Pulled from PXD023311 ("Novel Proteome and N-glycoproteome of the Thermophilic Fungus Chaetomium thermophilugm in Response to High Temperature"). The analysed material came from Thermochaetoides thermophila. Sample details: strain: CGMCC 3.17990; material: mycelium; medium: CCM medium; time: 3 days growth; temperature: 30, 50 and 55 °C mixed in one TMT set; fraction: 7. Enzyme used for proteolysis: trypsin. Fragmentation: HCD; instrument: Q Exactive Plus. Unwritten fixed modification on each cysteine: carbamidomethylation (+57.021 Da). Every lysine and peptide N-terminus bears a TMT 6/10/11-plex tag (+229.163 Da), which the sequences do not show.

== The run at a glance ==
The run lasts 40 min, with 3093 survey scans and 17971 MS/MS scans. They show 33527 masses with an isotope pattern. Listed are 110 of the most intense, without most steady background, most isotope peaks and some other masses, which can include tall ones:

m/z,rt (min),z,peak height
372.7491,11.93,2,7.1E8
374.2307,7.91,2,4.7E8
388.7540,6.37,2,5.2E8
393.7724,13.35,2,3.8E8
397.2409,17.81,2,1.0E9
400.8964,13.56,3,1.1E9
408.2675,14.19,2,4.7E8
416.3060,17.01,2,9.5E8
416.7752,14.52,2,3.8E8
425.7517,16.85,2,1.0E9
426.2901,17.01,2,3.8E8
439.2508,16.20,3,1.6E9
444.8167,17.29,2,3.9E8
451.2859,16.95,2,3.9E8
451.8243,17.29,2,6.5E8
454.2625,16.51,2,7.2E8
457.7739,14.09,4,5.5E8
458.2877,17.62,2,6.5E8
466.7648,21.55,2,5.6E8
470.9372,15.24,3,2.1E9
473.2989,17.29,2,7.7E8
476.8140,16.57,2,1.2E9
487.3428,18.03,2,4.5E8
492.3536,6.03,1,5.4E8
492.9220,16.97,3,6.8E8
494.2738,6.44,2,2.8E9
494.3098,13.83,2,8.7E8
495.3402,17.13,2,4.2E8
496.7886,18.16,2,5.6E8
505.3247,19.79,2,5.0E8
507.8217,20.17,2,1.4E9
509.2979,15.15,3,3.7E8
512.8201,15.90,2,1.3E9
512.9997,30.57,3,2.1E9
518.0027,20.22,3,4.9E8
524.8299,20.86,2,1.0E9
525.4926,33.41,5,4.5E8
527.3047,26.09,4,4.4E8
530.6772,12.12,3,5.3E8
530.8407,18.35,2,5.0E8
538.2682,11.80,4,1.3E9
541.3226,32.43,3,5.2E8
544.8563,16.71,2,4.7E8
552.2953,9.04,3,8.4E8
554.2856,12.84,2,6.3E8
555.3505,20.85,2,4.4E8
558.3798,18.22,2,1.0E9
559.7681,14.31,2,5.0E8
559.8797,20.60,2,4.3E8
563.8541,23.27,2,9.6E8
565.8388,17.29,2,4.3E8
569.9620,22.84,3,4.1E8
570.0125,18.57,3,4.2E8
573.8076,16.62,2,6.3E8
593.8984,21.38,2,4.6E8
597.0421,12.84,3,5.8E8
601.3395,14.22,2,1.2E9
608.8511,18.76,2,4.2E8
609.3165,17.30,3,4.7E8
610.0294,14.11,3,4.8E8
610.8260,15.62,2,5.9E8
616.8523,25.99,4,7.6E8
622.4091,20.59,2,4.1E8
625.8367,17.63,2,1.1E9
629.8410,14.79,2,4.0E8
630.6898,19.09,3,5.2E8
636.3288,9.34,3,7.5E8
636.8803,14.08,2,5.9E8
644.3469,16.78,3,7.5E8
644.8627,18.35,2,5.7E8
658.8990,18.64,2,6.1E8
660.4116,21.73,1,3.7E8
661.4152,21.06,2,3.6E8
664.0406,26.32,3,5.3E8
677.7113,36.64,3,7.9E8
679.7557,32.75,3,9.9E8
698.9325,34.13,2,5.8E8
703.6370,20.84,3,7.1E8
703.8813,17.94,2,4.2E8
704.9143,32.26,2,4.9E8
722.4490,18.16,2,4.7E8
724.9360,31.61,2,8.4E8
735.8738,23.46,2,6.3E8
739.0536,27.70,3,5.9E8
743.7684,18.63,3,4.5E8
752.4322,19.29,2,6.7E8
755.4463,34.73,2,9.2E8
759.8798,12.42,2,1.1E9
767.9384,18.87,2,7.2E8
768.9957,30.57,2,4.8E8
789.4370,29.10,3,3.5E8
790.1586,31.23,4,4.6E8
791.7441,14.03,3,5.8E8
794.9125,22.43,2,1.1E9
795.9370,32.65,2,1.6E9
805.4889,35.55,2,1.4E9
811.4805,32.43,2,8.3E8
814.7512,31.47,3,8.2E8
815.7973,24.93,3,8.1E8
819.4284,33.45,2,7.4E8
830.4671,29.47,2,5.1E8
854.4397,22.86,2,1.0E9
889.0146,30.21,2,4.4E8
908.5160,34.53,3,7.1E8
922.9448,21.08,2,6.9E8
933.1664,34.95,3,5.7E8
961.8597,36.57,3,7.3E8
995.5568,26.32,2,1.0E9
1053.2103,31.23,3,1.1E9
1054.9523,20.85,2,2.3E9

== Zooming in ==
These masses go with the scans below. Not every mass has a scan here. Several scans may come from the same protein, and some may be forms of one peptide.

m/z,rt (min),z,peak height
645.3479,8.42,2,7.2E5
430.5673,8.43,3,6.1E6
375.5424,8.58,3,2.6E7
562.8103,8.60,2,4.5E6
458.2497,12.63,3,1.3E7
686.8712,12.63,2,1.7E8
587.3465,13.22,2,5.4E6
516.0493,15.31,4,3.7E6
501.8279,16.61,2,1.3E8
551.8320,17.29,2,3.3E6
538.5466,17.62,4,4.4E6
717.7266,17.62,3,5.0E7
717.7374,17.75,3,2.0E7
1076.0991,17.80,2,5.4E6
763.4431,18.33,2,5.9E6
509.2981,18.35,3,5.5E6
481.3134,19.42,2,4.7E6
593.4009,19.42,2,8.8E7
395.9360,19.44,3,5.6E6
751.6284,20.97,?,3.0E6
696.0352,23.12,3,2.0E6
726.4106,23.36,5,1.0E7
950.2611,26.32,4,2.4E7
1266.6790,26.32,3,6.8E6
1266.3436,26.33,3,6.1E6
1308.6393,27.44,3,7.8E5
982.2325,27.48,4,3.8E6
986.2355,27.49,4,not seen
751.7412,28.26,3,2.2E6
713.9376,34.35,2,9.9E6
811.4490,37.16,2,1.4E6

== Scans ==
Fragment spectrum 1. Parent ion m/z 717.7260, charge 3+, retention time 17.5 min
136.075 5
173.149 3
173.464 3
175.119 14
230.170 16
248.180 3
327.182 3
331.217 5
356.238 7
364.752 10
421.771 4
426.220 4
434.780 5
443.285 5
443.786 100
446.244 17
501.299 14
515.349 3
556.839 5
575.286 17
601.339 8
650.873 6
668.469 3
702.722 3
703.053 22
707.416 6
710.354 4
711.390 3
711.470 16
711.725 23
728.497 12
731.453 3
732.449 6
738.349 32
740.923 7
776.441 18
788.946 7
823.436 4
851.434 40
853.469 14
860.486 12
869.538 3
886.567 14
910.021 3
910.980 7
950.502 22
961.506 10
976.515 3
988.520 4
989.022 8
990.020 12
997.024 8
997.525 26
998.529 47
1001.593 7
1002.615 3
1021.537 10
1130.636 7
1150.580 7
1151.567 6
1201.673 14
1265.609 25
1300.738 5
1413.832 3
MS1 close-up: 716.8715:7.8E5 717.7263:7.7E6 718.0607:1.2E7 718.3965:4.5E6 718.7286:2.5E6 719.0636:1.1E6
Call: TDEYLVAEDGTPVKR, 99%
From: Diphosphomevalonate decarboxylase (CTHT_0020910, G0S3G3, Chaetomium thermophilum)
Interpreted peaks: 136.075 -> imm Y, 175.119 -> y1, 230.170 -> intact tag, 331.217 -> b1, 356.238 -> y4-17(2+), 364.752 -> y4(2+), 434.780 -> y6-18(2+), 443.786 -> y6(2+), 446.244 -> b2, 501.299 -> y7(2+), 515.349 -> y2-17, 575.286 -> b3, 601.339 -> y9(2+), 650.873 -> y10(2+), 707.416 -> y11(2+), 710.354 -> a4, 711.470 -> y4-17, 711.725 -> parent-18(3+), 728.497 -> y4, 738.349 -> b4, 788.946 -> y12(2+), 823.436 -> a5, 851.434 -> b5, 853.469 -> y13(2+), 869.538 -> y6-17, 886.567 -> y6, 910.980 -> y14(2+), 950.502 -> b6, 989.022 -> b14(2+), 1001.593 -> y7, 1021.537 -> b7, 1130.636 -> y8, 1150.580 -> b8, 1201.673 -> y9, 1265.609 -> b9, 1300.738 -> y10, 1413.832 -> y11

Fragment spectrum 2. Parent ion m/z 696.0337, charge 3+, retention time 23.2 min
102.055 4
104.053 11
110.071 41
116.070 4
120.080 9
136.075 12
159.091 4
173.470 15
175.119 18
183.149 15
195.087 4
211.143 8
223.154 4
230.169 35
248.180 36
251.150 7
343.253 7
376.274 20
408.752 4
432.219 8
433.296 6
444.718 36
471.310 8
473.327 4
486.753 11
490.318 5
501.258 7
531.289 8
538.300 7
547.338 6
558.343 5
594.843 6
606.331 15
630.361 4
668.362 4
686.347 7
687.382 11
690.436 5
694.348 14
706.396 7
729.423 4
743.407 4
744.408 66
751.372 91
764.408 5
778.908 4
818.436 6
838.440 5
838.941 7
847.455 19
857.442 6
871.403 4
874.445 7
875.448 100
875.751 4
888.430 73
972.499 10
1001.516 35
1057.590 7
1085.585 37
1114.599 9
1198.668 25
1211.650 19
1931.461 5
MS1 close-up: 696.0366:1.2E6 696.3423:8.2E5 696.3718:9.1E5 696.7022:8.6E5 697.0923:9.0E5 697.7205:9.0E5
Call: IQSEGMPILHGYVGAER, 99%
From: Mitochondrial GTPase 2-like protein (CTHT_0030040, G0S8I8, Chaetomium thermophilum)
Interpreted peaks: 102.055 -> imm E, 104.053 -> imm M, 110.071 -> imm H, 136.075 -> imm Y, 175.119 -> y1, 183.149 -> int. PI-28, 195.087 -> int. HG, 211.143 -> int. PI, 223.154 -> int. LH-28, 230.169 -> intact tag, 251.150 -> int. LH, 343.253 -> b1, 432.219 -> y4, 444.718 -> y8(2+), 471.310 -> b2, 501.258 -> y9(2+), 531.289 -> y5, 558.343 -> b3, 606.331 -> y11(2+), 668.362 -> b10(2+), 687.382 -> b4, 694.348 -> y6, 744.408 -> b5, 751.372 -> y7, 847.455 -> b14-18(2+), 857.442 -> b6-18, 871.403 -> y8-17, 875.448 -> b6, 888.430 -> y8, 972.499 -> b7, 1001.516 -> y9, 1057.590 -> a8, 1085.585 -> b8, 1114.599 -> y10, 1198.668 -> b9, 1211.650 -> y11

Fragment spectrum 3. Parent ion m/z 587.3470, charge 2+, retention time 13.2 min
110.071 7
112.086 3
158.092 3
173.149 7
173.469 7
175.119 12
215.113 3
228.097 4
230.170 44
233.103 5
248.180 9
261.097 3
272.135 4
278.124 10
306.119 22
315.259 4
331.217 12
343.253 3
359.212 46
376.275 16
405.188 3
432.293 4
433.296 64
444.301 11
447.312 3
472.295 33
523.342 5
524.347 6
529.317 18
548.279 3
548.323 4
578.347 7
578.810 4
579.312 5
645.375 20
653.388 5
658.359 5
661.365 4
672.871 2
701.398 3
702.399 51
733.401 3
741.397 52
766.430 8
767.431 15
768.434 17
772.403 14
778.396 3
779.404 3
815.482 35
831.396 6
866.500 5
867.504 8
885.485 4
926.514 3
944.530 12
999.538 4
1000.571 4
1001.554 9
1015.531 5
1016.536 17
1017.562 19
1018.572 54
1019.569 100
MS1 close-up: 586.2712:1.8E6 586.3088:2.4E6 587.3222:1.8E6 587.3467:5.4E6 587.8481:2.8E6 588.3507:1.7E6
Call: EIGPDGK, 99%
From: 3-phytase (CTHT_0069970, G0SHG8, Chaetomium thermophilum)
Interpreted peaks: 230.170 -> intact tag, 331.217 -> a1, 359.212 -> b1, 376.275 -> y1, 433.296 -> y2, 444.301 -> a2, 472.295 -> b2, 529.317 -> b3, 548.323 -> y3, 578.347 -> parent-18(2+), 645.375 -> y4, 702.399 -> y5, 741.397 -> b5, 815.482 -> y6
Probable second peptide in the scan: IEDANINR (2+, m/z 587.32): 175.119 -> y1, 658.359 -> b4, 772.403 -> b5, 831.396 -> y7, 885.485 -> b6

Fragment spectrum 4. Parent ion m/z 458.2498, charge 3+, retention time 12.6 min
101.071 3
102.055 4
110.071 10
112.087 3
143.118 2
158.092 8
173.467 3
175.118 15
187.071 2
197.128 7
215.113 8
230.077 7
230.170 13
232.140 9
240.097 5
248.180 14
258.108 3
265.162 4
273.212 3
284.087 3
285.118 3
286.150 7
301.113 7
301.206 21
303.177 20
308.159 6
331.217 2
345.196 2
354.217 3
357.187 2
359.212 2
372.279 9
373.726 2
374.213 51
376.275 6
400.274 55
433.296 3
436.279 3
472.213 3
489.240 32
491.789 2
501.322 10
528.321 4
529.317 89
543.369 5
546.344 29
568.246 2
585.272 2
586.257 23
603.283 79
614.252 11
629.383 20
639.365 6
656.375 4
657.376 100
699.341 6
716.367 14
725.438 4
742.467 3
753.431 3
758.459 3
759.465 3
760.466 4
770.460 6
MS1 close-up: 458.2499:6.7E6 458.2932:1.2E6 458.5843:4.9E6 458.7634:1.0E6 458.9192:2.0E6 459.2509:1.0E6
Call: AVEQINDAAGR, 99%
From: Diphosphomevalonate decarboxylase (CTHT_0020910, G0S3G3, Chaetomium thermophilum)
Interpreted peaks: 101.071 -> imm Q, 102.055 -> imm E, 112.087 -> imm R-17, 158.092 -> y1-17, 175.118 -> y1, 187.071 -> int. DA, 215.113 -> y2-17, 230.077 -> int. ND, 230.170 -> intact tag, 232.140 -> y2, 240.097 -> int. EQ-18, 258.108 -> int. EQ, 273.212 -> a1, 286.150 -> y3-17, 301.113 -> int. NDA, 301.206 -> b1, 303.177 -> y3, 357.187 -> y4-17, 372.279 -> a2, 374.213 -> y4, 400.274 -> b2, 472.213 -> y5-17, 489.240 -> y5, 501.322 -> a3, 529.317 -> b3, 585.272 -> y6-18, 586.257 -> y6-17, 603.283 -> y6, 629.383 -> a4, 639.365 -> b4-18, 657.376 -> b4, 699.341 -> y7-17, 716.367 -> y7, 742.467 -> a5, 753.431 -> b5-17, 770.460 -> b5

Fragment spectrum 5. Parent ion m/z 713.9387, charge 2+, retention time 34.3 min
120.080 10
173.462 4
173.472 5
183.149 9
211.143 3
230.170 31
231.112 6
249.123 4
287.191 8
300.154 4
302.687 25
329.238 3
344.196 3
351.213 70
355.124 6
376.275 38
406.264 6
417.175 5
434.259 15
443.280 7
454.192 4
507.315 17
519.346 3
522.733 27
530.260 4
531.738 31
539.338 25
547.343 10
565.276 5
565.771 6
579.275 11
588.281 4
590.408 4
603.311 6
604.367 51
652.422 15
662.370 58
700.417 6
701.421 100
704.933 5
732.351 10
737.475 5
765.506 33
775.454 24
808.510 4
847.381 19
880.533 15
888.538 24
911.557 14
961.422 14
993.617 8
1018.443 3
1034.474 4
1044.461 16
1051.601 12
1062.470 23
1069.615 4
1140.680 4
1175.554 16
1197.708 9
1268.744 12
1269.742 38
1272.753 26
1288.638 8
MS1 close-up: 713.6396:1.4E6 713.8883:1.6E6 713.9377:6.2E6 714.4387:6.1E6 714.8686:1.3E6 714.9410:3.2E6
Call: GFLDLLYK, 99%
From: sphinganine-1-phosphate aldolase (CTHT_0007890, G0RZW7, Chaetomium thermophilum)
Interpreted peaks: 120.080 -> imm F, 230.170 -> intact tag, 287.191 -> b1, 376.275 -> y1, 406.264 -> a2, 434.259 -> b2, 519.346 -> a3, 539.338 -> y2, 547.343 -> b3, 652.422 -> y3, 662.370 -> b4, 704.933 -> parent-18(2+), 765.506 -> y4, 775.454 -> b5, 880.533 -> y5, 888.538 -> b6, 993.617 -> y6, 1051.601 -> b7, 1140.680 -> y7

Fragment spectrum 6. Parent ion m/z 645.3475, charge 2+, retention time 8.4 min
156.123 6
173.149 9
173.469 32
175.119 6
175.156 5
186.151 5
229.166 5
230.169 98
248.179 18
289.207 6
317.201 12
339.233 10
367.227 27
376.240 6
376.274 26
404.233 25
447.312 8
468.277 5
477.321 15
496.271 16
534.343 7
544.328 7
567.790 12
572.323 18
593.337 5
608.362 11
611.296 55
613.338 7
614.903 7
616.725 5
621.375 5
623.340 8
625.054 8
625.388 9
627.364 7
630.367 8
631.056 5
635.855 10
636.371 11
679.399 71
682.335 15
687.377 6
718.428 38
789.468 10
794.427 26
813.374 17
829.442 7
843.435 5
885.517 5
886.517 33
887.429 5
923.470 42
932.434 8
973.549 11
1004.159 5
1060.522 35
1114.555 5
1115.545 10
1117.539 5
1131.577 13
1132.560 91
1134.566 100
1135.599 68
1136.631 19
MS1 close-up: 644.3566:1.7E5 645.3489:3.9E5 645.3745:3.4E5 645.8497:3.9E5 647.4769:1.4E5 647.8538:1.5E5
Call: HEDAMTK, 99%
From: 26S proteasome regulatory subunit RPN2 (CTHT_0018170, G0S2R3, Chaetomium thermophilum)
Interpreted peaks: 230.169 -> intact tag, 339.233 -> a1, 367.227 -> b1, 376.274 -> y1, 468.277 -> a2, 477.321 -> y2, 496.271 -> b2, 608.362 -> y3, 611.296 -> b3, 679.399 -> y4, 682.335 -> b4, 794.427 -> y5, 813.374 -> b5, 923.470 -> y6

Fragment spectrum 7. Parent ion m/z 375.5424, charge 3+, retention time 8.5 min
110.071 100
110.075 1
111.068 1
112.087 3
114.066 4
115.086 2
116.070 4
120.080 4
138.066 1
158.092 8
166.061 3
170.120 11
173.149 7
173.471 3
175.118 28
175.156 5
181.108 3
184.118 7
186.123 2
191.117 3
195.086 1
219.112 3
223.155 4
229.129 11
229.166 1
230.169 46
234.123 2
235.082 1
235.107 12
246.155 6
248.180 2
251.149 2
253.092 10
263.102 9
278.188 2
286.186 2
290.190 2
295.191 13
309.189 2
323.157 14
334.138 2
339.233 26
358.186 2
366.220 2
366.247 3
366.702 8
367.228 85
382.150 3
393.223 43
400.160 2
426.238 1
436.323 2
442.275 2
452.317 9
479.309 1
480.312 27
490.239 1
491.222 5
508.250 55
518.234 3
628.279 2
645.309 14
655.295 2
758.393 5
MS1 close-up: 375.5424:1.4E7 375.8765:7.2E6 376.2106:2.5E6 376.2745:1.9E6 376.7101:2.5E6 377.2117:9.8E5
Call: HLHDFAR, 99%
From: Catechol 1,2-dioxygenase-like protein (CTHT_0043420, G0S8U2, Chaetomium thermophilum)
Interpreted peaks: 110.071 -> imm H, 112.087 -> imm R-17, 120.080 -> imm F, 158.092 -> y1-17, 175.118 -> y1, 184.118 -> b1(2+), 191.117 -> int. FA-28, 219.112 -> int. FA, 223.155 -> int. LH-28, 229.129 -> y2-17, 230.169 -> intact tag, 235.107 -> int. DF-28, 246.155 -> y2, 251.149 -> int. LH, 253.092 -> int. HD, 263.102 -> int. DF, 309.189 -> b3(2+), 323.157 -> y5(2+), 334.138 -> int. DFA, 339.233 -> a1, 366.702 -> b4(2+), 367.228 -> b1, 393.223 -> y3, 400.160 -> int. HDF, 452.317 -> a2, 480.312 -> b2, 490.239 -> y4-18, 491.222 -> y4-17, 508.250 -> y4, 628.279 -> y5-17, 645.309 -> y5, 758.393 -> y6

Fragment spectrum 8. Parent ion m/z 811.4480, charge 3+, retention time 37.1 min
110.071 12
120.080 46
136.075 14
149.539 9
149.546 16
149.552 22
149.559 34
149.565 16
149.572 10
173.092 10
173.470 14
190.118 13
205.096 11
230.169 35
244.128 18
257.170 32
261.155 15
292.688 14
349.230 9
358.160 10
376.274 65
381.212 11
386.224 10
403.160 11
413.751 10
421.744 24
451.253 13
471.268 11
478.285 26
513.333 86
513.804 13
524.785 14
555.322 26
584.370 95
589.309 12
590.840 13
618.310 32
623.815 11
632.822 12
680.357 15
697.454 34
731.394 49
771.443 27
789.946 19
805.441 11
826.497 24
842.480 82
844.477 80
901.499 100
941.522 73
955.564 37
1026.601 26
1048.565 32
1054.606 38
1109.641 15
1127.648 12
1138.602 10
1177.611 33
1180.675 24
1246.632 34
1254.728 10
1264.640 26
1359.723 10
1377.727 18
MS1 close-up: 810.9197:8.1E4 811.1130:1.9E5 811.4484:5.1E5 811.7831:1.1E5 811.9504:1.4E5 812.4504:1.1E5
Call: ICDILGFESLIDEIAHK isolated at M+1, 99%
From: Catechol 1,2-dioxygenase-like protein (CTHT_0043420, G0S8U2, Chaetomium thermophilum)
Interpreted peaks: 110.071 -> imm H, 120.080 -> imm F, 205.096 -> int. GF, 230.169 -> intact tag, 257.170 -> y2(2+), 292.688 -> y3(2+), 349.230 -> y4(2+), 358.160 -> int. IDE, 376.274 -> y1, 413.751 -> y5(2+), 471.268 -> y6(2+), 513.333 -> y2, 584.370 -> y3, 618.310 -> b3, 697.454 -> y4, 731.394 -> b4, 805.441 -> parent-17(3+), 826.497 -> y5, 844.477 -> b5, 901.499 -> b6, 941.522 -> y6, 1048.565 -> b7, 1054.606 -> y7, 1177.611 -> b8, 1246.632 -> b9-18, 1254.728 -> y9, 1264.640 -> b9, 1359.723 -> b10-18, 1377.727 -> b10

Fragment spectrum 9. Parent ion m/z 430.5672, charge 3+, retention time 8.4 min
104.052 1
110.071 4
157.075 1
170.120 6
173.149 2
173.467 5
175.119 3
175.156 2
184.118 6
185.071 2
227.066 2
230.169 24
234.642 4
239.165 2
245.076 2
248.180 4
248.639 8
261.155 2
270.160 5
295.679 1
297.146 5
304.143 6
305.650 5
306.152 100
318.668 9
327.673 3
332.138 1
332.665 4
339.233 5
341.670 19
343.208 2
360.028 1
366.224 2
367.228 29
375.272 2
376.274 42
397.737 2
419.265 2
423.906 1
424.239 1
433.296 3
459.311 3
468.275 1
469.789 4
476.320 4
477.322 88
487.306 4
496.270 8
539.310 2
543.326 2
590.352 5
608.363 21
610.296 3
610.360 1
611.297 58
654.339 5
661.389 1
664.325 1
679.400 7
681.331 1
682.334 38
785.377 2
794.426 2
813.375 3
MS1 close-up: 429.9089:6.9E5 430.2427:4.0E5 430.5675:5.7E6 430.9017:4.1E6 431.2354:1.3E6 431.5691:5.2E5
The same neutral mass as scan 6, in a different charge state and at about the same time. Shared peaks include scan 6's b3, b4, b5, y1, y2, y3, y4 and y5.
Call: HEDAMTK, 99%
From: 26S proteasome regulatory subunit RPN2 (CTHT_0018170, G0S2R3, Chaetomium thermophilum)
Interpreted peaks: 104.052 -> imm M, 110.071 -> imm H, 184.118 -> b1(2+), 227.066 -> int. ED-18, 230.169 -> intact tag, 239.165 -> y2(2+), 245.076 -> int. ED, 248.639 -> b2(2+), 295.679 -> y3-18(2+), 297.146 -> b3-18(2+), 306.152 -> b3(2+), 332.665 -> b4-18(2+), 339.233 -> a1, 341.670 -> b4(2+), 367.228 -> b1, 376.274 -> y1, 459.311 -> y2-18, 468.275 -> a2, 477.322 -> y2, 496.270 -> b2, 590.352 -> y3-18, 608.363 -> y3, 611.297 -> b3, 654.339 -> a4, 661.389 -> y4-18, 664.325 -> b4-18, 679.400 -> y4, 682.334 -> b4, 785.377 -> a5, 794.426 -> y5, 813.375 -> b5

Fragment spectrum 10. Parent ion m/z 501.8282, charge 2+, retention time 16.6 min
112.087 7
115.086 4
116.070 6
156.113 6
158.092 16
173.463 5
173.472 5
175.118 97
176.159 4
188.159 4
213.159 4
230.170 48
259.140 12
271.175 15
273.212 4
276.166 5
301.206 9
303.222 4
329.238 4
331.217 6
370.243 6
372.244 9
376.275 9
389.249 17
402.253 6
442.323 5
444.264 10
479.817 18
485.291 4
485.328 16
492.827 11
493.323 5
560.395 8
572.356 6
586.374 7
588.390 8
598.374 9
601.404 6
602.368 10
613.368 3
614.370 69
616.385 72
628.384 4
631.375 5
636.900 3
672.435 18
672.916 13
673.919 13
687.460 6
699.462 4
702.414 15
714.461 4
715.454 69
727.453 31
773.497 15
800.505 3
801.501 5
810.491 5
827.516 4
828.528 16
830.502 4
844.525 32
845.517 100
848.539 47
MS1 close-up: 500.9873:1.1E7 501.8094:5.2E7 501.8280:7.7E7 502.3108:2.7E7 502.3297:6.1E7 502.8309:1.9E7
Call: TATIVLR, 90%
From: T-complex protein 1 subunit theta-like protein (CTHT_0026160, G0S6B5, Chaetomium thermophilum)
Interpreted peaks: 112.087 -> imm R-17, 158.092 -> y1-17, 175.118 -> y1, 230.170 -> intact tag, 271.175 -> y2-17, 301.206 -> y5(2+), 303.222 -> a1, 331.217 -> b1, 370.243 -> y3-17, 402.253 -> b2, 485.291 -> b3-18, 492.827 -> parent-18(2+), 588.390 -> a4, 598.374 -> b4-18, 601.404 -> y5, 616.385 -> b4, 672.435 -> y6, 687.460 -> a5, 715.454 -> b5

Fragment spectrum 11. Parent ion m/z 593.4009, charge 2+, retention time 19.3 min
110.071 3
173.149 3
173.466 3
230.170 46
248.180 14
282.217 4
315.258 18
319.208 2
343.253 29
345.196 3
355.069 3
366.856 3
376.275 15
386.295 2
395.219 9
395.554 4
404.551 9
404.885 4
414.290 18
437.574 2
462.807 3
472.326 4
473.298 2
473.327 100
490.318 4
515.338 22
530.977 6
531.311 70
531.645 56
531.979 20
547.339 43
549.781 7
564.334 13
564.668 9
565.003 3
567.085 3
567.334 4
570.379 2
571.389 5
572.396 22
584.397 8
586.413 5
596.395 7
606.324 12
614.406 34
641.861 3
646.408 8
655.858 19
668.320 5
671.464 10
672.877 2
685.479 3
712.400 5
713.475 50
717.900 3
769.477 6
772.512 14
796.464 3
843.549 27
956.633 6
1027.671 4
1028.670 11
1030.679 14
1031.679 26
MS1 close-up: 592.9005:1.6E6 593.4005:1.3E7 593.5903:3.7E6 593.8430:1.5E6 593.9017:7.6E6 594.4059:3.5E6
Call: IATVVPK, 99%
From: Diphosphomevalonate decarboxylase (CTHT_0020910, G0S3G3, Chaetomium thermophilum)
Interpreted peaks: 230.170 -> intact tag, 315.258 -> a1, 343.253 -> b1, 376.275 -> y1, 386.295 -> a2, 414.290 -> b2, 473.327 -> y2, 515.338 -> b3, 572.396 -> y3, 584.397 -> parent-18(2+), 586.413 -> a4, 596.395 -> b4-18, 614.406 -> b4, 671.464 -> y4, 685.479 -> a5, 713.475 -> b5, 772.512 -> y5, 843.549 -> y6

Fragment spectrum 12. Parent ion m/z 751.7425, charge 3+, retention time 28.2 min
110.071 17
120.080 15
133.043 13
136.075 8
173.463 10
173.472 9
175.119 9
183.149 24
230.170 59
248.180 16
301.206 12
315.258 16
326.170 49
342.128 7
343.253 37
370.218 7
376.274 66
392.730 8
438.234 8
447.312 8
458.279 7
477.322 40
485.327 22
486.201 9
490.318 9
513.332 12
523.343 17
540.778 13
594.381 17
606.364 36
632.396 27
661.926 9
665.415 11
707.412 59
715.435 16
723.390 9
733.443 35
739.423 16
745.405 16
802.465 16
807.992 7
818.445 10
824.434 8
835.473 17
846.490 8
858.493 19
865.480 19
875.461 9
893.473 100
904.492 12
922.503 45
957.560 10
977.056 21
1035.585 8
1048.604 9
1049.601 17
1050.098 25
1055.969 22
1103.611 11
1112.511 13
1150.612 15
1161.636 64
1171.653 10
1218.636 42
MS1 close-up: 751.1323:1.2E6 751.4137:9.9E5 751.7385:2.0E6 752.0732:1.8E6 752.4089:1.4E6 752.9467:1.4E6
Call: VGVFTCPIDISQTETK, 99%
From: T-complex protein 1 subunit theta-like protein (CTHT_0026160, G0S6B5, Chaetomium thermophilum)
Interpreted peaks: 120.080 -> imm F, 133.043 -> imm C(cam), 230.170 -> intact tag, 326.170 -> int. PID, 376.274 -> y1, 477.322 -> y2, 485.327 -> b3, 486.201 -> int. CPID, 606.364 -> y3, 632.396 -> b4, 707.412 -> y4, 715.435 -> b5-18, 733.443 -> b5, 818.445 -> y5-17, 835.473 -> y5, 865.480 -> a6, 875.461 -> b6-18, 893.473 -> b6, 904.492 -> y6-18, 922.503 -> y6, 1035.585 -> y7, 1103.611 -> b8, 1150.612 -> y8, 1218.636 -> b9

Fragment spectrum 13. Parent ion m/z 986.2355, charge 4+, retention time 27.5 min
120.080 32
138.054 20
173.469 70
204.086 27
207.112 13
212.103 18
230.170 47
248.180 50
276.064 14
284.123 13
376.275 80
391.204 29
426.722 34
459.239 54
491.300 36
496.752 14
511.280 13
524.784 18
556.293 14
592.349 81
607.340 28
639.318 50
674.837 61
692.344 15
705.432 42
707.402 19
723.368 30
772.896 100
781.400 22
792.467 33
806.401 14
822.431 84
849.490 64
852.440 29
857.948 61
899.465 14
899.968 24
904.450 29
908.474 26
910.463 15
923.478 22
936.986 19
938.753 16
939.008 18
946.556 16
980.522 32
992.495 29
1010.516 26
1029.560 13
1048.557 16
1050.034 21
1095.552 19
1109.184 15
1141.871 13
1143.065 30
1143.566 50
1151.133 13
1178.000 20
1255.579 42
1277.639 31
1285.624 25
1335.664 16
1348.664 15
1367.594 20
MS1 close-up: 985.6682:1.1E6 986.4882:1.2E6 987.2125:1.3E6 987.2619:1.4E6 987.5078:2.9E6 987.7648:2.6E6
Call: RLETFGDNDAPVVATGPEGEIDGVCDM[+15.9949]GSLTDK isolated at M+2, 85%
From: 3-phytase (CTHT_0069970, G0SHG8, Chaetomium thermophilum)
Interpreted peaks: 120.080 -> imm F, 230.170 -> intact tag, 276.064 -> int. CD, 284.123 -> int. DAP, 376.275 -> y1, 491.300 -> y2, 524.784 -> b7(2+), 592.349 -> y3, 639.318 -> b9(2+), 674.837 -> b10(2+), 705.432 -> y4, 723.368 -> b11(2+), 772.896 -> b12(2+), 792.467 -> y5, 822.431 -> b13(2+), 849.490 -> y6, 857.948 -> b14(2+), 899.465 -> b15-18(2+), 899.968 -> b15-17(2+), 908.474 -> b15(2+), 936.986 -> b16(2+), 1048.557 -> b7, 1050.034 -> b18(2+), 1143.065 -> b20(2+), 1143.566 -> b20(2+) M+1, 1277.639 -> b9, 1285.624 -> b23(2+), 1348.664 -> b10

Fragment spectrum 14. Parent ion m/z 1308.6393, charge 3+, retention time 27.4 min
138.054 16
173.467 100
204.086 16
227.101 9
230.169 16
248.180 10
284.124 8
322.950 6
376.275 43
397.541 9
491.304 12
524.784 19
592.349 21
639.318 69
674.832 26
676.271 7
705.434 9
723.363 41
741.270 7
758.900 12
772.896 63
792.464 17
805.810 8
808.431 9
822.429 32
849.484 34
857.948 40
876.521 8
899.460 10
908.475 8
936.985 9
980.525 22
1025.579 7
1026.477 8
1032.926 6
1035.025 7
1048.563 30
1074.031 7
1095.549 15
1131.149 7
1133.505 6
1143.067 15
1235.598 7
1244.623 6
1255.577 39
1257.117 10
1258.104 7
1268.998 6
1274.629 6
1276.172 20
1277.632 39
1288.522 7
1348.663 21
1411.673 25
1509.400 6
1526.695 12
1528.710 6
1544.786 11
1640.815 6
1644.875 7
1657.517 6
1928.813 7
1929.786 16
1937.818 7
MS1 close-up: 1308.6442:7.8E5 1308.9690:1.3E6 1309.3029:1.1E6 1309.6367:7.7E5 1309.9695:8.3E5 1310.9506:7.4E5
Call: RLETFGDNDAPVVATGPEGEIDGVCDMGSLTDK, 99%
From: 3-phytase (CTHT_0069970, G0SHG8, Chaetomium thermophilum)
Interpreted peaks: 227.101 -> int. PE, 230.169 -> intact tag, 284.124 -> int. DAP, 376.275 -> y1, 491.304 -> y2, 524.784 -> b7(2+), 592.349 -> y3, 639.318 -> b9(2+), 674.832 -> b10(2+), 705.434 -> y4, 723.363 -> b11(2+), 772.896 -> b12(2+), 792.464 -> y5, 822.429 -> b13(2+), 849.484 -> y6, 857.948 -> b14(2+), 876.521 -> b5, 899.460 -> b15-18(2+), 908.475 -> b15(2+), 936.985 -> b16(2+), 980.525 -> y7, 1026.477 -> y17(2+), 1048.563 -> b7, 1095.549 -> y8, 1143.067 -> b20(2+), 1255.577 -> y9, 1257.117 -> b22(2+), 1277.632 -> b9, 1348.663 -> b10, 1411.673 -> y11, 1526.695 -> y12, 1544.786 -> b12

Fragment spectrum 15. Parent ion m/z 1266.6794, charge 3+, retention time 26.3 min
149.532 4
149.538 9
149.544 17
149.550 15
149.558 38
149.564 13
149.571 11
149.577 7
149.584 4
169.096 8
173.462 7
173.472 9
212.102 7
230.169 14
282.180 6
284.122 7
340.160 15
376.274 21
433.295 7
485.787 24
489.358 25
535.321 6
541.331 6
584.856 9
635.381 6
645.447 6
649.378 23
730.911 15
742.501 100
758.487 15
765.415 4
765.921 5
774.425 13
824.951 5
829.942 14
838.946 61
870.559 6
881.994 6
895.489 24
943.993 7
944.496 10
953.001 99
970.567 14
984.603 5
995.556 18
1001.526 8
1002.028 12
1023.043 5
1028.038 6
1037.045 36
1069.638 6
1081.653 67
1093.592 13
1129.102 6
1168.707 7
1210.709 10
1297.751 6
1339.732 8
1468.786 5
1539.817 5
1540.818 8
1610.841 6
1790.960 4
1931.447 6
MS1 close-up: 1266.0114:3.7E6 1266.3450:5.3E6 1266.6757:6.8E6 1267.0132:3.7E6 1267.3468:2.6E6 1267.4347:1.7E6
Call: NGKPDVVEYSEIDPAIAAEEEPNQPGVLK isolated at M+2, 99%
From: UDP-N-acetylglucosamine diphosphorylase (CTHT_0058610, G0SCW5, Chaetomium thermophilum)
Interpreted peaks: 169.096 -> int. PA, 212.102 -> int. PN, 230.169 -> intact tag, 282.180 -> int. PAI, 284.122 -> int. DPA, 340.160 -> int. PNQ, 376.274 -> y1, 485.787 -> b5(2+), 489.358 -> y2, 535.321 -> b6(2+), 541.331 -> y8(2+), 584.856 -> b7(2+), 645.447 -> y4, 649.378 -> b8(2+), 730.911 -> b9(2+), 742.501 -> y5, 758.487 -> b3, 765.415 -> b10-18(2+), 765.921 -> b10-18(2+) M+1, 774.425 -> b10(2+), 829.942 -> b11-18(2+), 838.946 -> b11(2+), 870.559 -> y6, 895.489 -> b12(2+), 943.993 -> b13-18(2+), 944.496 -> b13-17(2+), 953.001 -> b13(2+), 970.567 -> b5, 984.603 -> y7, 1001.526 -> b14(2+), 1002.028 -> b14(2+) M+1, 1028.038 -> b15-18(2+), 1037.045 -> b15(2+), 1069.638 -> b6, 1081.653 -> y8, 1093.592 -> b16(2+), 1129.102 -> b17(2+), 1168.707 -> b7, 1297.751 -> b8, 1339.732 -> y10, 1468.786 -> y11, 1539.817 -> y12, 1540.818 -> y12 M+1, 1610.841 -> y13

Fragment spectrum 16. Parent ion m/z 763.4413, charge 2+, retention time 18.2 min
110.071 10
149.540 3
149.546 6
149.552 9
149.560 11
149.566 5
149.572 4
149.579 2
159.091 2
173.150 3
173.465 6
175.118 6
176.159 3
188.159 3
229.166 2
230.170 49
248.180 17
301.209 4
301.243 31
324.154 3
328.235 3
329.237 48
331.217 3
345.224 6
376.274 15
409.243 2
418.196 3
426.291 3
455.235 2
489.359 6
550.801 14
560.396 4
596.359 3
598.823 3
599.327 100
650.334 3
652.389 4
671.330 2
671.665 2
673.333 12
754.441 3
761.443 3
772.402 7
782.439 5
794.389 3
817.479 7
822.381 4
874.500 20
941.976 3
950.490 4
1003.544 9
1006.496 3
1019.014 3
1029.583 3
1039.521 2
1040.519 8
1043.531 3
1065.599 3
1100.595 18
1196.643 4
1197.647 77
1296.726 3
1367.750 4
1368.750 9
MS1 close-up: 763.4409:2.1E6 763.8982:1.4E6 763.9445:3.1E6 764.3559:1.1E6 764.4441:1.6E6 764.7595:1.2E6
Call: VPPEGPCALK, 99%
From: Phospho-2-dehydro-3-deoxyheptonate aldolase (CTHT_0059500, G0SES1, Chaetomium thermophilum)
Interpreted peaks: 230.170 -> intact tag, 301.243 -> a1, 324.154 -> int. PPE, 329.237 -> b1, 376.274 -> y1, 409.243 -> y5(2+), 426.291 -> b2, 489.359 -> y2, 550.801 -> y8(2+), 560.396 -> y3, 599.327 -> y9(2+), 652.389 -> b4, 754.441 -> parent-18(2+), 817.479 -> y5, 874.500 -> y6, 1003.544 -> y7, 1100.595 -> y8, 1197.647 -> y9

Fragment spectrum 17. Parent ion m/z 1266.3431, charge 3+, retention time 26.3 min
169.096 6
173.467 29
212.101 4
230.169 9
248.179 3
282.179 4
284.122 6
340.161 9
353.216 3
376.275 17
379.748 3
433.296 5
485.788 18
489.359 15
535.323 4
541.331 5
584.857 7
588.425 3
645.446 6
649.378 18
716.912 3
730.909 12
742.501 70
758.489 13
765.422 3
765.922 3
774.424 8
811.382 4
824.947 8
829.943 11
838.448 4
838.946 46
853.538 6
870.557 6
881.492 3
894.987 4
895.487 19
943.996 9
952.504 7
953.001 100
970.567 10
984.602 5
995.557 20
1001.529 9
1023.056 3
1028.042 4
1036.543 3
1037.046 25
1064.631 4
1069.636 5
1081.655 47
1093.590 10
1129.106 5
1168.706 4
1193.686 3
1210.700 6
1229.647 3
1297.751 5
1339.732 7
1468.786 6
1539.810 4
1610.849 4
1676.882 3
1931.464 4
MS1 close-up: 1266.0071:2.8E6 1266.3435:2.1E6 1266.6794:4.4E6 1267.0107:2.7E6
Call: NGKPDVVEYSEIDPAIAAEEEPNQPGVLK isolated at M+1, 99%
From: UDP-N-acetylglucosamine diphosphorylase (CTHT_0058610, G0SCW5, Chaetomium thermophilum)
Interpreted peaks: 169.096 -> int. PA, 212.101 -> int. PN, 230.169 -> intact tag, 282.179 -> int. PAI, 284.122 -> int. DPA, 340.161 -> int. PNQ, 353.216 -> int. PAIA, 376.275 -> y1, 379.748 -> b3(2+), 485.788 -> b5(2+), 489.359 -> y2, 535.323 -> b6(2+), 541.331 -> y8(2+), 584.857 -> b7(2+), 588.425 -> y3, 645.446 -> y4, 649.378 -> b8(2+), 730.909 -> b9(2+), 742.501 -> y5, 758.489 -> b3, 765.422 -> b10-18(2+), 765.922 -> b10-18(2+) M+1, 774.424 -> b10(2+), 829.943 -> b11-18(2+), 838.946 -> b11(2+), 853.538 -> y6-17, 870.557 -> y6, 895.487 -> b12(2+), 943.996 -> b13-18(2+), 953.001 -> b13(2+), 970.567 -> b5, 984.602 -> y7, 1001.529 -> b14(2+), 1028.042 -> b15-18(2+), 1037.046 -> b15(2+), 1064.631 -> y8-17, 1069.636 -> b6, 1081.655 -> y8, 1093.590 -> b16(2+), 1129.106 -> b17(2+), 1168.706 -> b7, 1210.700 -> y9, 1297.751 -> b8, 1339.732 -> y10, 1468.786 -> y11, 1539.810 -> y12, 1610.849 -> y13, 1676.882 -> b11

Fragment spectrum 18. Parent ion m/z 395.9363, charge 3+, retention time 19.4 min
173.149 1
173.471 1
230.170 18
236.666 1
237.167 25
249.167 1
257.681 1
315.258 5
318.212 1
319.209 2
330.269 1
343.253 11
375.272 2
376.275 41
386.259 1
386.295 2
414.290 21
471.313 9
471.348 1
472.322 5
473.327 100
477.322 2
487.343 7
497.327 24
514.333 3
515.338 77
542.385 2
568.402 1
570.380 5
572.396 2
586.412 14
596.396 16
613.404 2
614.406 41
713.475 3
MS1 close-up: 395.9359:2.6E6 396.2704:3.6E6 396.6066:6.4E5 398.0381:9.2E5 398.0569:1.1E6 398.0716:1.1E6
Same neutral mass as scan 11, at another charge and at about the same time. Shared peaks include scan 11's b1, b2, b3, b4, b5, y1, y2 and y3.
Call: IATVVPK, 99%
From: Diphosphomevalonate decarboxylase (CTHT_0020910, G0S3G3, Chaetomium thermophilum)
Interpreted peaks: 230.170 -> intact tag, 237.167 -> y2(2+), 315.258 -> a1, 343.253 -> b1, 376.275 -> y1, 386.295 -> a2, 414.290 -> b2, 473.327 -> y2, 487.343 -> a3, 497.327 -> b3-18, 515.338 -> b3, 572.396 -> y3, 586.412 -> a4, 596.396 -> b4-18, 614.406 -> b4, 713.475 -> b5

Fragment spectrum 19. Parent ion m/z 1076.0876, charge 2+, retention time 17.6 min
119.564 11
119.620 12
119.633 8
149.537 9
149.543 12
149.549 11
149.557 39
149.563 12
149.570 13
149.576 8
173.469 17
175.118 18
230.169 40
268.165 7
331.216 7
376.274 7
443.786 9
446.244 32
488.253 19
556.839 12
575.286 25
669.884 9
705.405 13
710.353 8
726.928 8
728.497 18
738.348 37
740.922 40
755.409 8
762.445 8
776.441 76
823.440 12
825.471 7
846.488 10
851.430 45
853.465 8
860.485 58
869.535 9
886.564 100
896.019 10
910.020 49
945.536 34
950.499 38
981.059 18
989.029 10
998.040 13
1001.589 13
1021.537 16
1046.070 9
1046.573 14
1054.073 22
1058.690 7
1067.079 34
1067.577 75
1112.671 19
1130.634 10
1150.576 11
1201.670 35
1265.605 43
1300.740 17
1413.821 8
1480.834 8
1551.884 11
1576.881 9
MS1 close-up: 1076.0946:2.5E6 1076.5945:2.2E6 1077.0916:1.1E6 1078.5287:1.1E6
Same neutral mass as scan 1, in a different charge state and at about the same time. The peaks in common include that scan's y4, y6, y7, y8, y9, y10, y11 and y13(2+).
Call: TDEYLVAEDGTPVKR, 99%
From: Diphosphomevalonate decarboxylase (CTHT_0020910, G0S3G3, Chaetomium thermophilum)
Interpreted peaks: 175.118 -> y1, 230.169 -> intact tag, 331.216 -> b1, 446.244 -> b2, 575.286 -> b3, 710.353 -> a4, 728.497 -> y4, 738.348 -> b4, 823.440 -> a5, 851.430 -> b5, 853.465 -> y13(2+), 869.535 -> y6-17, 886.564 -> y6, 950.499 -> b6, 989.029 -> b14(2+), 1001.589 -> y7, 1021.537 -> b7, 1067.079 -> parent-18(2+), 1067.577 -> parent-17(2+), 1130.634 -> y8, 1150.576 -> b8, 1201.670 -> y9, 1265.605 -> b9, 1300.740 -> y10, 1413.821 -> y11, 1576.881 -> y12

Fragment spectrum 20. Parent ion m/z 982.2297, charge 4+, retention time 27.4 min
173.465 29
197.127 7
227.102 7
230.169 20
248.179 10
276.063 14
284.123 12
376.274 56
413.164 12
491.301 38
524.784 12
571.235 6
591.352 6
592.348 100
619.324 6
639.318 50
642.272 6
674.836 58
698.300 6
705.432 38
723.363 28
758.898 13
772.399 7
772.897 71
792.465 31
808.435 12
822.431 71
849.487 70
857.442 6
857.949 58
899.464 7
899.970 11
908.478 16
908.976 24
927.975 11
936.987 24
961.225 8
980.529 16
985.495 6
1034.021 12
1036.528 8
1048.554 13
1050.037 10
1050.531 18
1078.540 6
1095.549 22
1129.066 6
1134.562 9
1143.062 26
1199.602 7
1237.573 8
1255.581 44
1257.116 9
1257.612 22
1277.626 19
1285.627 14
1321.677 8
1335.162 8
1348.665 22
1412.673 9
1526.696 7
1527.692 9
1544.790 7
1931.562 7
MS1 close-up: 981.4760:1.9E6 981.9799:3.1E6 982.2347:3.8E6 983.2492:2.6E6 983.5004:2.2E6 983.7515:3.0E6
Call: RLETFGDNDAPVVATGPEGEIDGVCDMGSLTDK isolated at M+2, 99%
From: 3-phytase (CTHT_0069970, G0SHG8, Chaetomium thermophilum)
Interpreted peaks: 197.127 -> int. PV, 227.102 -> int. PE, 230.169 -> intact tag, 276.063 -> int. CD, 284.123 -> int. DAP, 376.274 -> y1, 413.164 -> int. PEGE, 491.301 -> y2, 524.784 -> b7(2+), 592.348 -> y3, 639.318 -> b9(2+), 674.836 -> b10(2+), 705.432 -> y4, 723.363 -> b11(2+), 772.897 -> b12(2+), 792.465 -> y5, 822.431 -> b13(2+), 849.487 -> y6, 857.949 -> b14(2+), 899.464 -> b15-18(2+), 899.970 -> b15-18(2+) M+1, 908.478 -> b15(2+), 908.976 -> b15(2+) M+1, 927.975 -> b16-18(2+), 936.987 -> b16(2+), 980.529 -> y7, 1048.554 -> b7, 1050.037 -> b18(2+), 1050.531 -> b18(2+) M+1, 1078.540 -> b19(2+), 1095.549 -> y8, 1143.062 -> b20(2+), 1199.602 -> b21(2+), 1237.573 -> y9-18, 1255.581 -> y9, 1257.116 -> b22(2+), 1257.612 -> b22(2+) M+1, 1277.626 -> b9, 1285.627 -> b23(2+), 1335.162 -> b24(2+), 1348.665 -> b10, 1526.696 -> y12, 1527.692 -> y12 M+1, 1544.790 -> b12

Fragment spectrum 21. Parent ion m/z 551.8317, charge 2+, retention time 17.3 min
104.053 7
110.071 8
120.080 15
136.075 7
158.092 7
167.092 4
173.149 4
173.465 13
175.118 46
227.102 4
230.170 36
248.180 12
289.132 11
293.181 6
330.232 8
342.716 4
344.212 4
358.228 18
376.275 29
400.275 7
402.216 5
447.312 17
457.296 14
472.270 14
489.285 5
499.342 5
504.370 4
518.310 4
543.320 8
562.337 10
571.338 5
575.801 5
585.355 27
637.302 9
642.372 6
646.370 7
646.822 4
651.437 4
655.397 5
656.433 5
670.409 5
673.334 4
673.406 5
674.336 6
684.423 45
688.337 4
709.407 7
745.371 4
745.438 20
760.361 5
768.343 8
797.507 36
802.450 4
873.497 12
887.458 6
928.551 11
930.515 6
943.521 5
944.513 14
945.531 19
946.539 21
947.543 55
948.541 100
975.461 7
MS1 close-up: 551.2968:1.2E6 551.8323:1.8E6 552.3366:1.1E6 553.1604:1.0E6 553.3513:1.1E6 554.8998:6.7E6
Call: QVQVLMR, 99%
From: 3-phytase (CTHT_0069970, G0SHG8, Chaetomium thermophilum)
Interpreted peaks: 104.053 -> imm M, 158.092 -> y1-17, 175.118 -> y1, 230.170 -> intact tag, 289.132 -> y2-17, 330.232 -> a1, 358.228 -> b1, 402.216 -> y3-17, 457.296 -> b2, 518.310 -> y4, 543.320 -> parent-17(2+), 585.355 -> b3, 646.370 -> y5, 684.423 -> b4, 745.438 -> y6, 797.507 -> b5, 928.551 -> b6

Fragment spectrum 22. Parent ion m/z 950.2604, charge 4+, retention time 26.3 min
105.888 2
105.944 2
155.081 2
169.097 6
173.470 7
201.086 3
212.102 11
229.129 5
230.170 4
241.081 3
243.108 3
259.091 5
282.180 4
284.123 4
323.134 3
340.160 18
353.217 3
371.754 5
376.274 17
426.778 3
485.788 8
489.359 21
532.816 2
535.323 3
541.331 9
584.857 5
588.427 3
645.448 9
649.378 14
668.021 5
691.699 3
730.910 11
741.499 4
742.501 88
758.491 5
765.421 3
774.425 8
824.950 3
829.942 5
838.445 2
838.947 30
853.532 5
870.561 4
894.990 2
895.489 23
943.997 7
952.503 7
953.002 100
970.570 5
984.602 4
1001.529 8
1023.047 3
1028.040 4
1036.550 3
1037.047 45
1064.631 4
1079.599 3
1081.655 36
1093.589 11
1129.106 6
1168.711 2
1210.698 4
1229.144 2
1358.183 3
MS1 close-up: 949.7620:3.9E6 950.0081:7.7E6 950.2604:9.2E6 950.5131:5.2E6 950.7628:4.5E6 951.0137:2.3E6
Call: NGKPDVVEYSEIDPAIAAEEEPNQPGVLK isolated at M+2, 99%
From: UDP-N-acetylglucosamine diphosphorylase (CTHT_0058610, G0SCW5, Chaetomium thermophilum)
Interpreted peaks: 155.081 -> int. PG, 169.097 -> int. PA, 201.086 -> int. AE, 212.102 -> int. PN, 230.170 -> intact tag, 241.081 -> int. EE-18, 243.108 -> int. NQ, 259.091 -> int. EE, 282.180 -> int. PAI, 284.123 -> int. DPA, 340.160 -> int. PNQ, 353.217 -> int. PAIA, 371.754 -> y5(2+), 376.274 -> y1, 485.788 -> b5(2+), 489.359 -> y2, 532.816 -> y8-17(2+), 535.323 -> b6(2+), 541.331 -> y8(2+), 584.857 -> b7(2+), 588.427 -> y3, 645.448 -> y4, 649.378 -> b8(2+), 730.910 -> b9(2+), 742.501 -> y5, 758.491 -> b3, 765.421 -> b10-18(2+), 774.425 -> b10(2+), 829.942 -> b11-18(2+), 838.947 -> b11(2+), 853.532 -> y6-17, 870.561 -> y6, 895.489 -> b12(2+), 943.997 -> b13-18(2+), 953.002 -> b13(2+), 970.570 -> b5, 984.602 -> y7, 1001.529 -> b14(2+), 1028.040 -> b15-18(2+), 1037.047 -> b15(2+), 1064.631 -> y8-17, 1081.655 -> y8, 1093.589 -> b16(2+), 1129.106 -> b17(2+), 1168.711 -> b7, 1210.698 -> y9, 1229.144 -> b19(2+), 1358.183 -> b21(2+)

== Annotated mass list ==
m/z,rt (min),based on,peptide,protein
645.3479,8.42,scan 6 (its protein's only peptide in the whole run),HEDAMTK,26S proteasome regulatory subunit RPN2 (G0S2R3) (rests on one peptide)
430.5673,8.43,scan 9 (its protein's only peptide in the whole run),HEDAMTK,26S proteasome regulatory subunit RPN2 (G0S2R3) (rests on one peptide)
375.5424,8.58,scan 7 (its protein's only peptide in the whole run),HLHDFAR,"Catechol 1,2-dioxygenase-like protein (G0S8U2) (rests on one peptide)"
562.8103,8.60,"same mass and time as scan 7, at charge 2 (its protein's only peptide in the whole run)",HLHDFAR,"Catechol 1,2-dioxygenase-like protein (G0S8U2) (rests on one peptide)"
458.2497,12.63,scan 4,AVEQINDAAGR,Diphosphomevalonate decarboxylase (G0S3G3)
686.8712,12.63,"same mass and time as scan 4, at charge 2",AVEQINDAAGR,Diphosphomevalonate decarboxylase (G0S3G3)
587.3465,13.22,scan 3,EIGPDGK,3-phytase (G0SHG8)
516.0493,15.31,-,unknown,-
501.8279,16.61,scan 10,TATIVLR,T-complex protein 1 subunit theta-like protein (G0S6B5)
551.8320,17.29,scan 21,QVQVLMR,3-phytase (G0SHG8)
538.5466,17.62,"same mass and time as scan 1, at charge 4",TDEYLVAEDGTPVKR,Diphosphomevalonate decarboxylase (G0S3G3)
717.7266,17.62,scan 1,TDEYLVAEDGTPVKR,Diphosphomevalonate decarboxylase (G0S3G3)
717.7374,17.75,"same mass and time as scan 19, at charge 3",TDEYLVAEDGTPVKR,Diphosphomevalonate decarboxylase (G0S3G3)
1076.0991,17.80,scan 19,TDEYLVAEDGTPVKR,Diphosphomevalonate decarboxylase (G0S3G3)
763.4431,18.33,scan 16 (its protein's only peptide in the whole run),VPPEGPCALK,Phospho-2-dehydro-3-deoxyheptonate aldolase (G0SES1) (rests on one peptide)
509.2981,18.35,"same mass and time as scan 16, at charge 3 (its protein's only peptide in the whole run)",VPPEGPCALK,Phospho-2-dehydro-3-deoxyheptonate aldolase (G0SES1) (rests on one peptide)
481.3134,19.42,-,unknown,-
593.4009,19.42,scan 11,IATVVPK,Diphosphomevalonate decarboxylase (G0S3G3)
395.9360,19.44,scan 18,IATVVPK,Diphosphomevalonate decarboxylase (G0S3G3)
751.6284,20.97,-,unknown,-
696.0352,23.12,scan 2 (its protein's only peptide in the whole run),IQSEGMPILHGYVGAER,Mitochondrial GTPase 2-like protein (G0S8I8) (rests on one peptide)
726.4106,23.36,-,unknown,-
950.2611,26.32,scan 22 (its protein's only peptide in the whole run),NGKPDVVEYSEIDPAIAAEEEPNQPGVLK isolated at M+2,UDP-N-acetylglucosamine diphosphorylase (G0SCW5) (rests on one peptide)
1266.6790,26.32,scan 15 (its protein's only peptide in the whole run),NGKPDVVEYSEIDPAIAAEEEPNQPGVLK isolated at M+2,UDP-N-acetylglucosamine diphosphorylase (G0SCW5) (rests on one peptide)
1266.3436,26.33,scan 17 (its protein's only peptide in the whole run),NGKPDVVEYSEIDPAIAAEEEPNQPGVLK isolated at M+1,UDP-N-acetylglucosamine diphosphorylase (G0SCW5) (rests on one peptide)
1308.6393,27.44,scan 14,RLETFGDNDAPVVATGPEGEIDGVCDMGSLTDK,3-phytase (G0SHG8)
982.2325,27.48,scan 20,RLETFGDNDAPVVATGPEGEIDGVCDMGSLTDK isolated at M+2,3-phytase (G0SHG8)
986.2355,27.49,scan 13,RLETFGDNDAPVVATGPEGEIDGVCDM[+15.9949]GSLTDK isolated at M+2,3-phytase (G0SHG8)
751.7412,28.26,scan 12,VGVFTCPIDISQTETK,T-complex protein 1 subunit theta-like protein (G0S6B5)
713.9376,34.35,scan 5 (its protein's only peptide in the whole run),GFLDLLYK,sphinganine-1-phosphate aldolase (G0RZW7) (rests on one peptide)
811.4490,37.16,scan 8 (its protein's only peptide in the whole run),ICDILGFESLIDEIAHK isolated at M+1,"Catechol 1,2-dioxygenase-like protein (G0S8U2) (rests on one peptide)"

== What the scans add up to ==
- Scans 1, 4, 11, 18 and 19: 3 peptides of Diphosphomevalonate decarboxylase (CTHT_0020910, G0S3G3, Chaetomium thermophilum). These scans cover residues 230-236, 288-298 and 380-394 of its 394 residues.
- Scans 3, 13, 14, 20 and 21: 3 peptides of 3-phytase (CTHT_0069970, G0SHG8, Chaetomium thermophilum). These scans cover residues 27-33, 85-117 and 178-184 of its 502 residues.
- Scans 7 and 8: 2 peptides of Catechol 1,2-dioxygenase-like protein (CTHT_0043420, G0S8U2, Chaetomium thermophilum). These scans cover residues 39-45 and 81-97 of its 300 residues.
- Scans 10 and 12: 2 peptides of T-complex protein 1 subunit theta-like protein (CTHT_0026160, G0S6B5, Chaetomium thermophilum). These scans cover residues 239-254 and 372-378 of its 547 residues.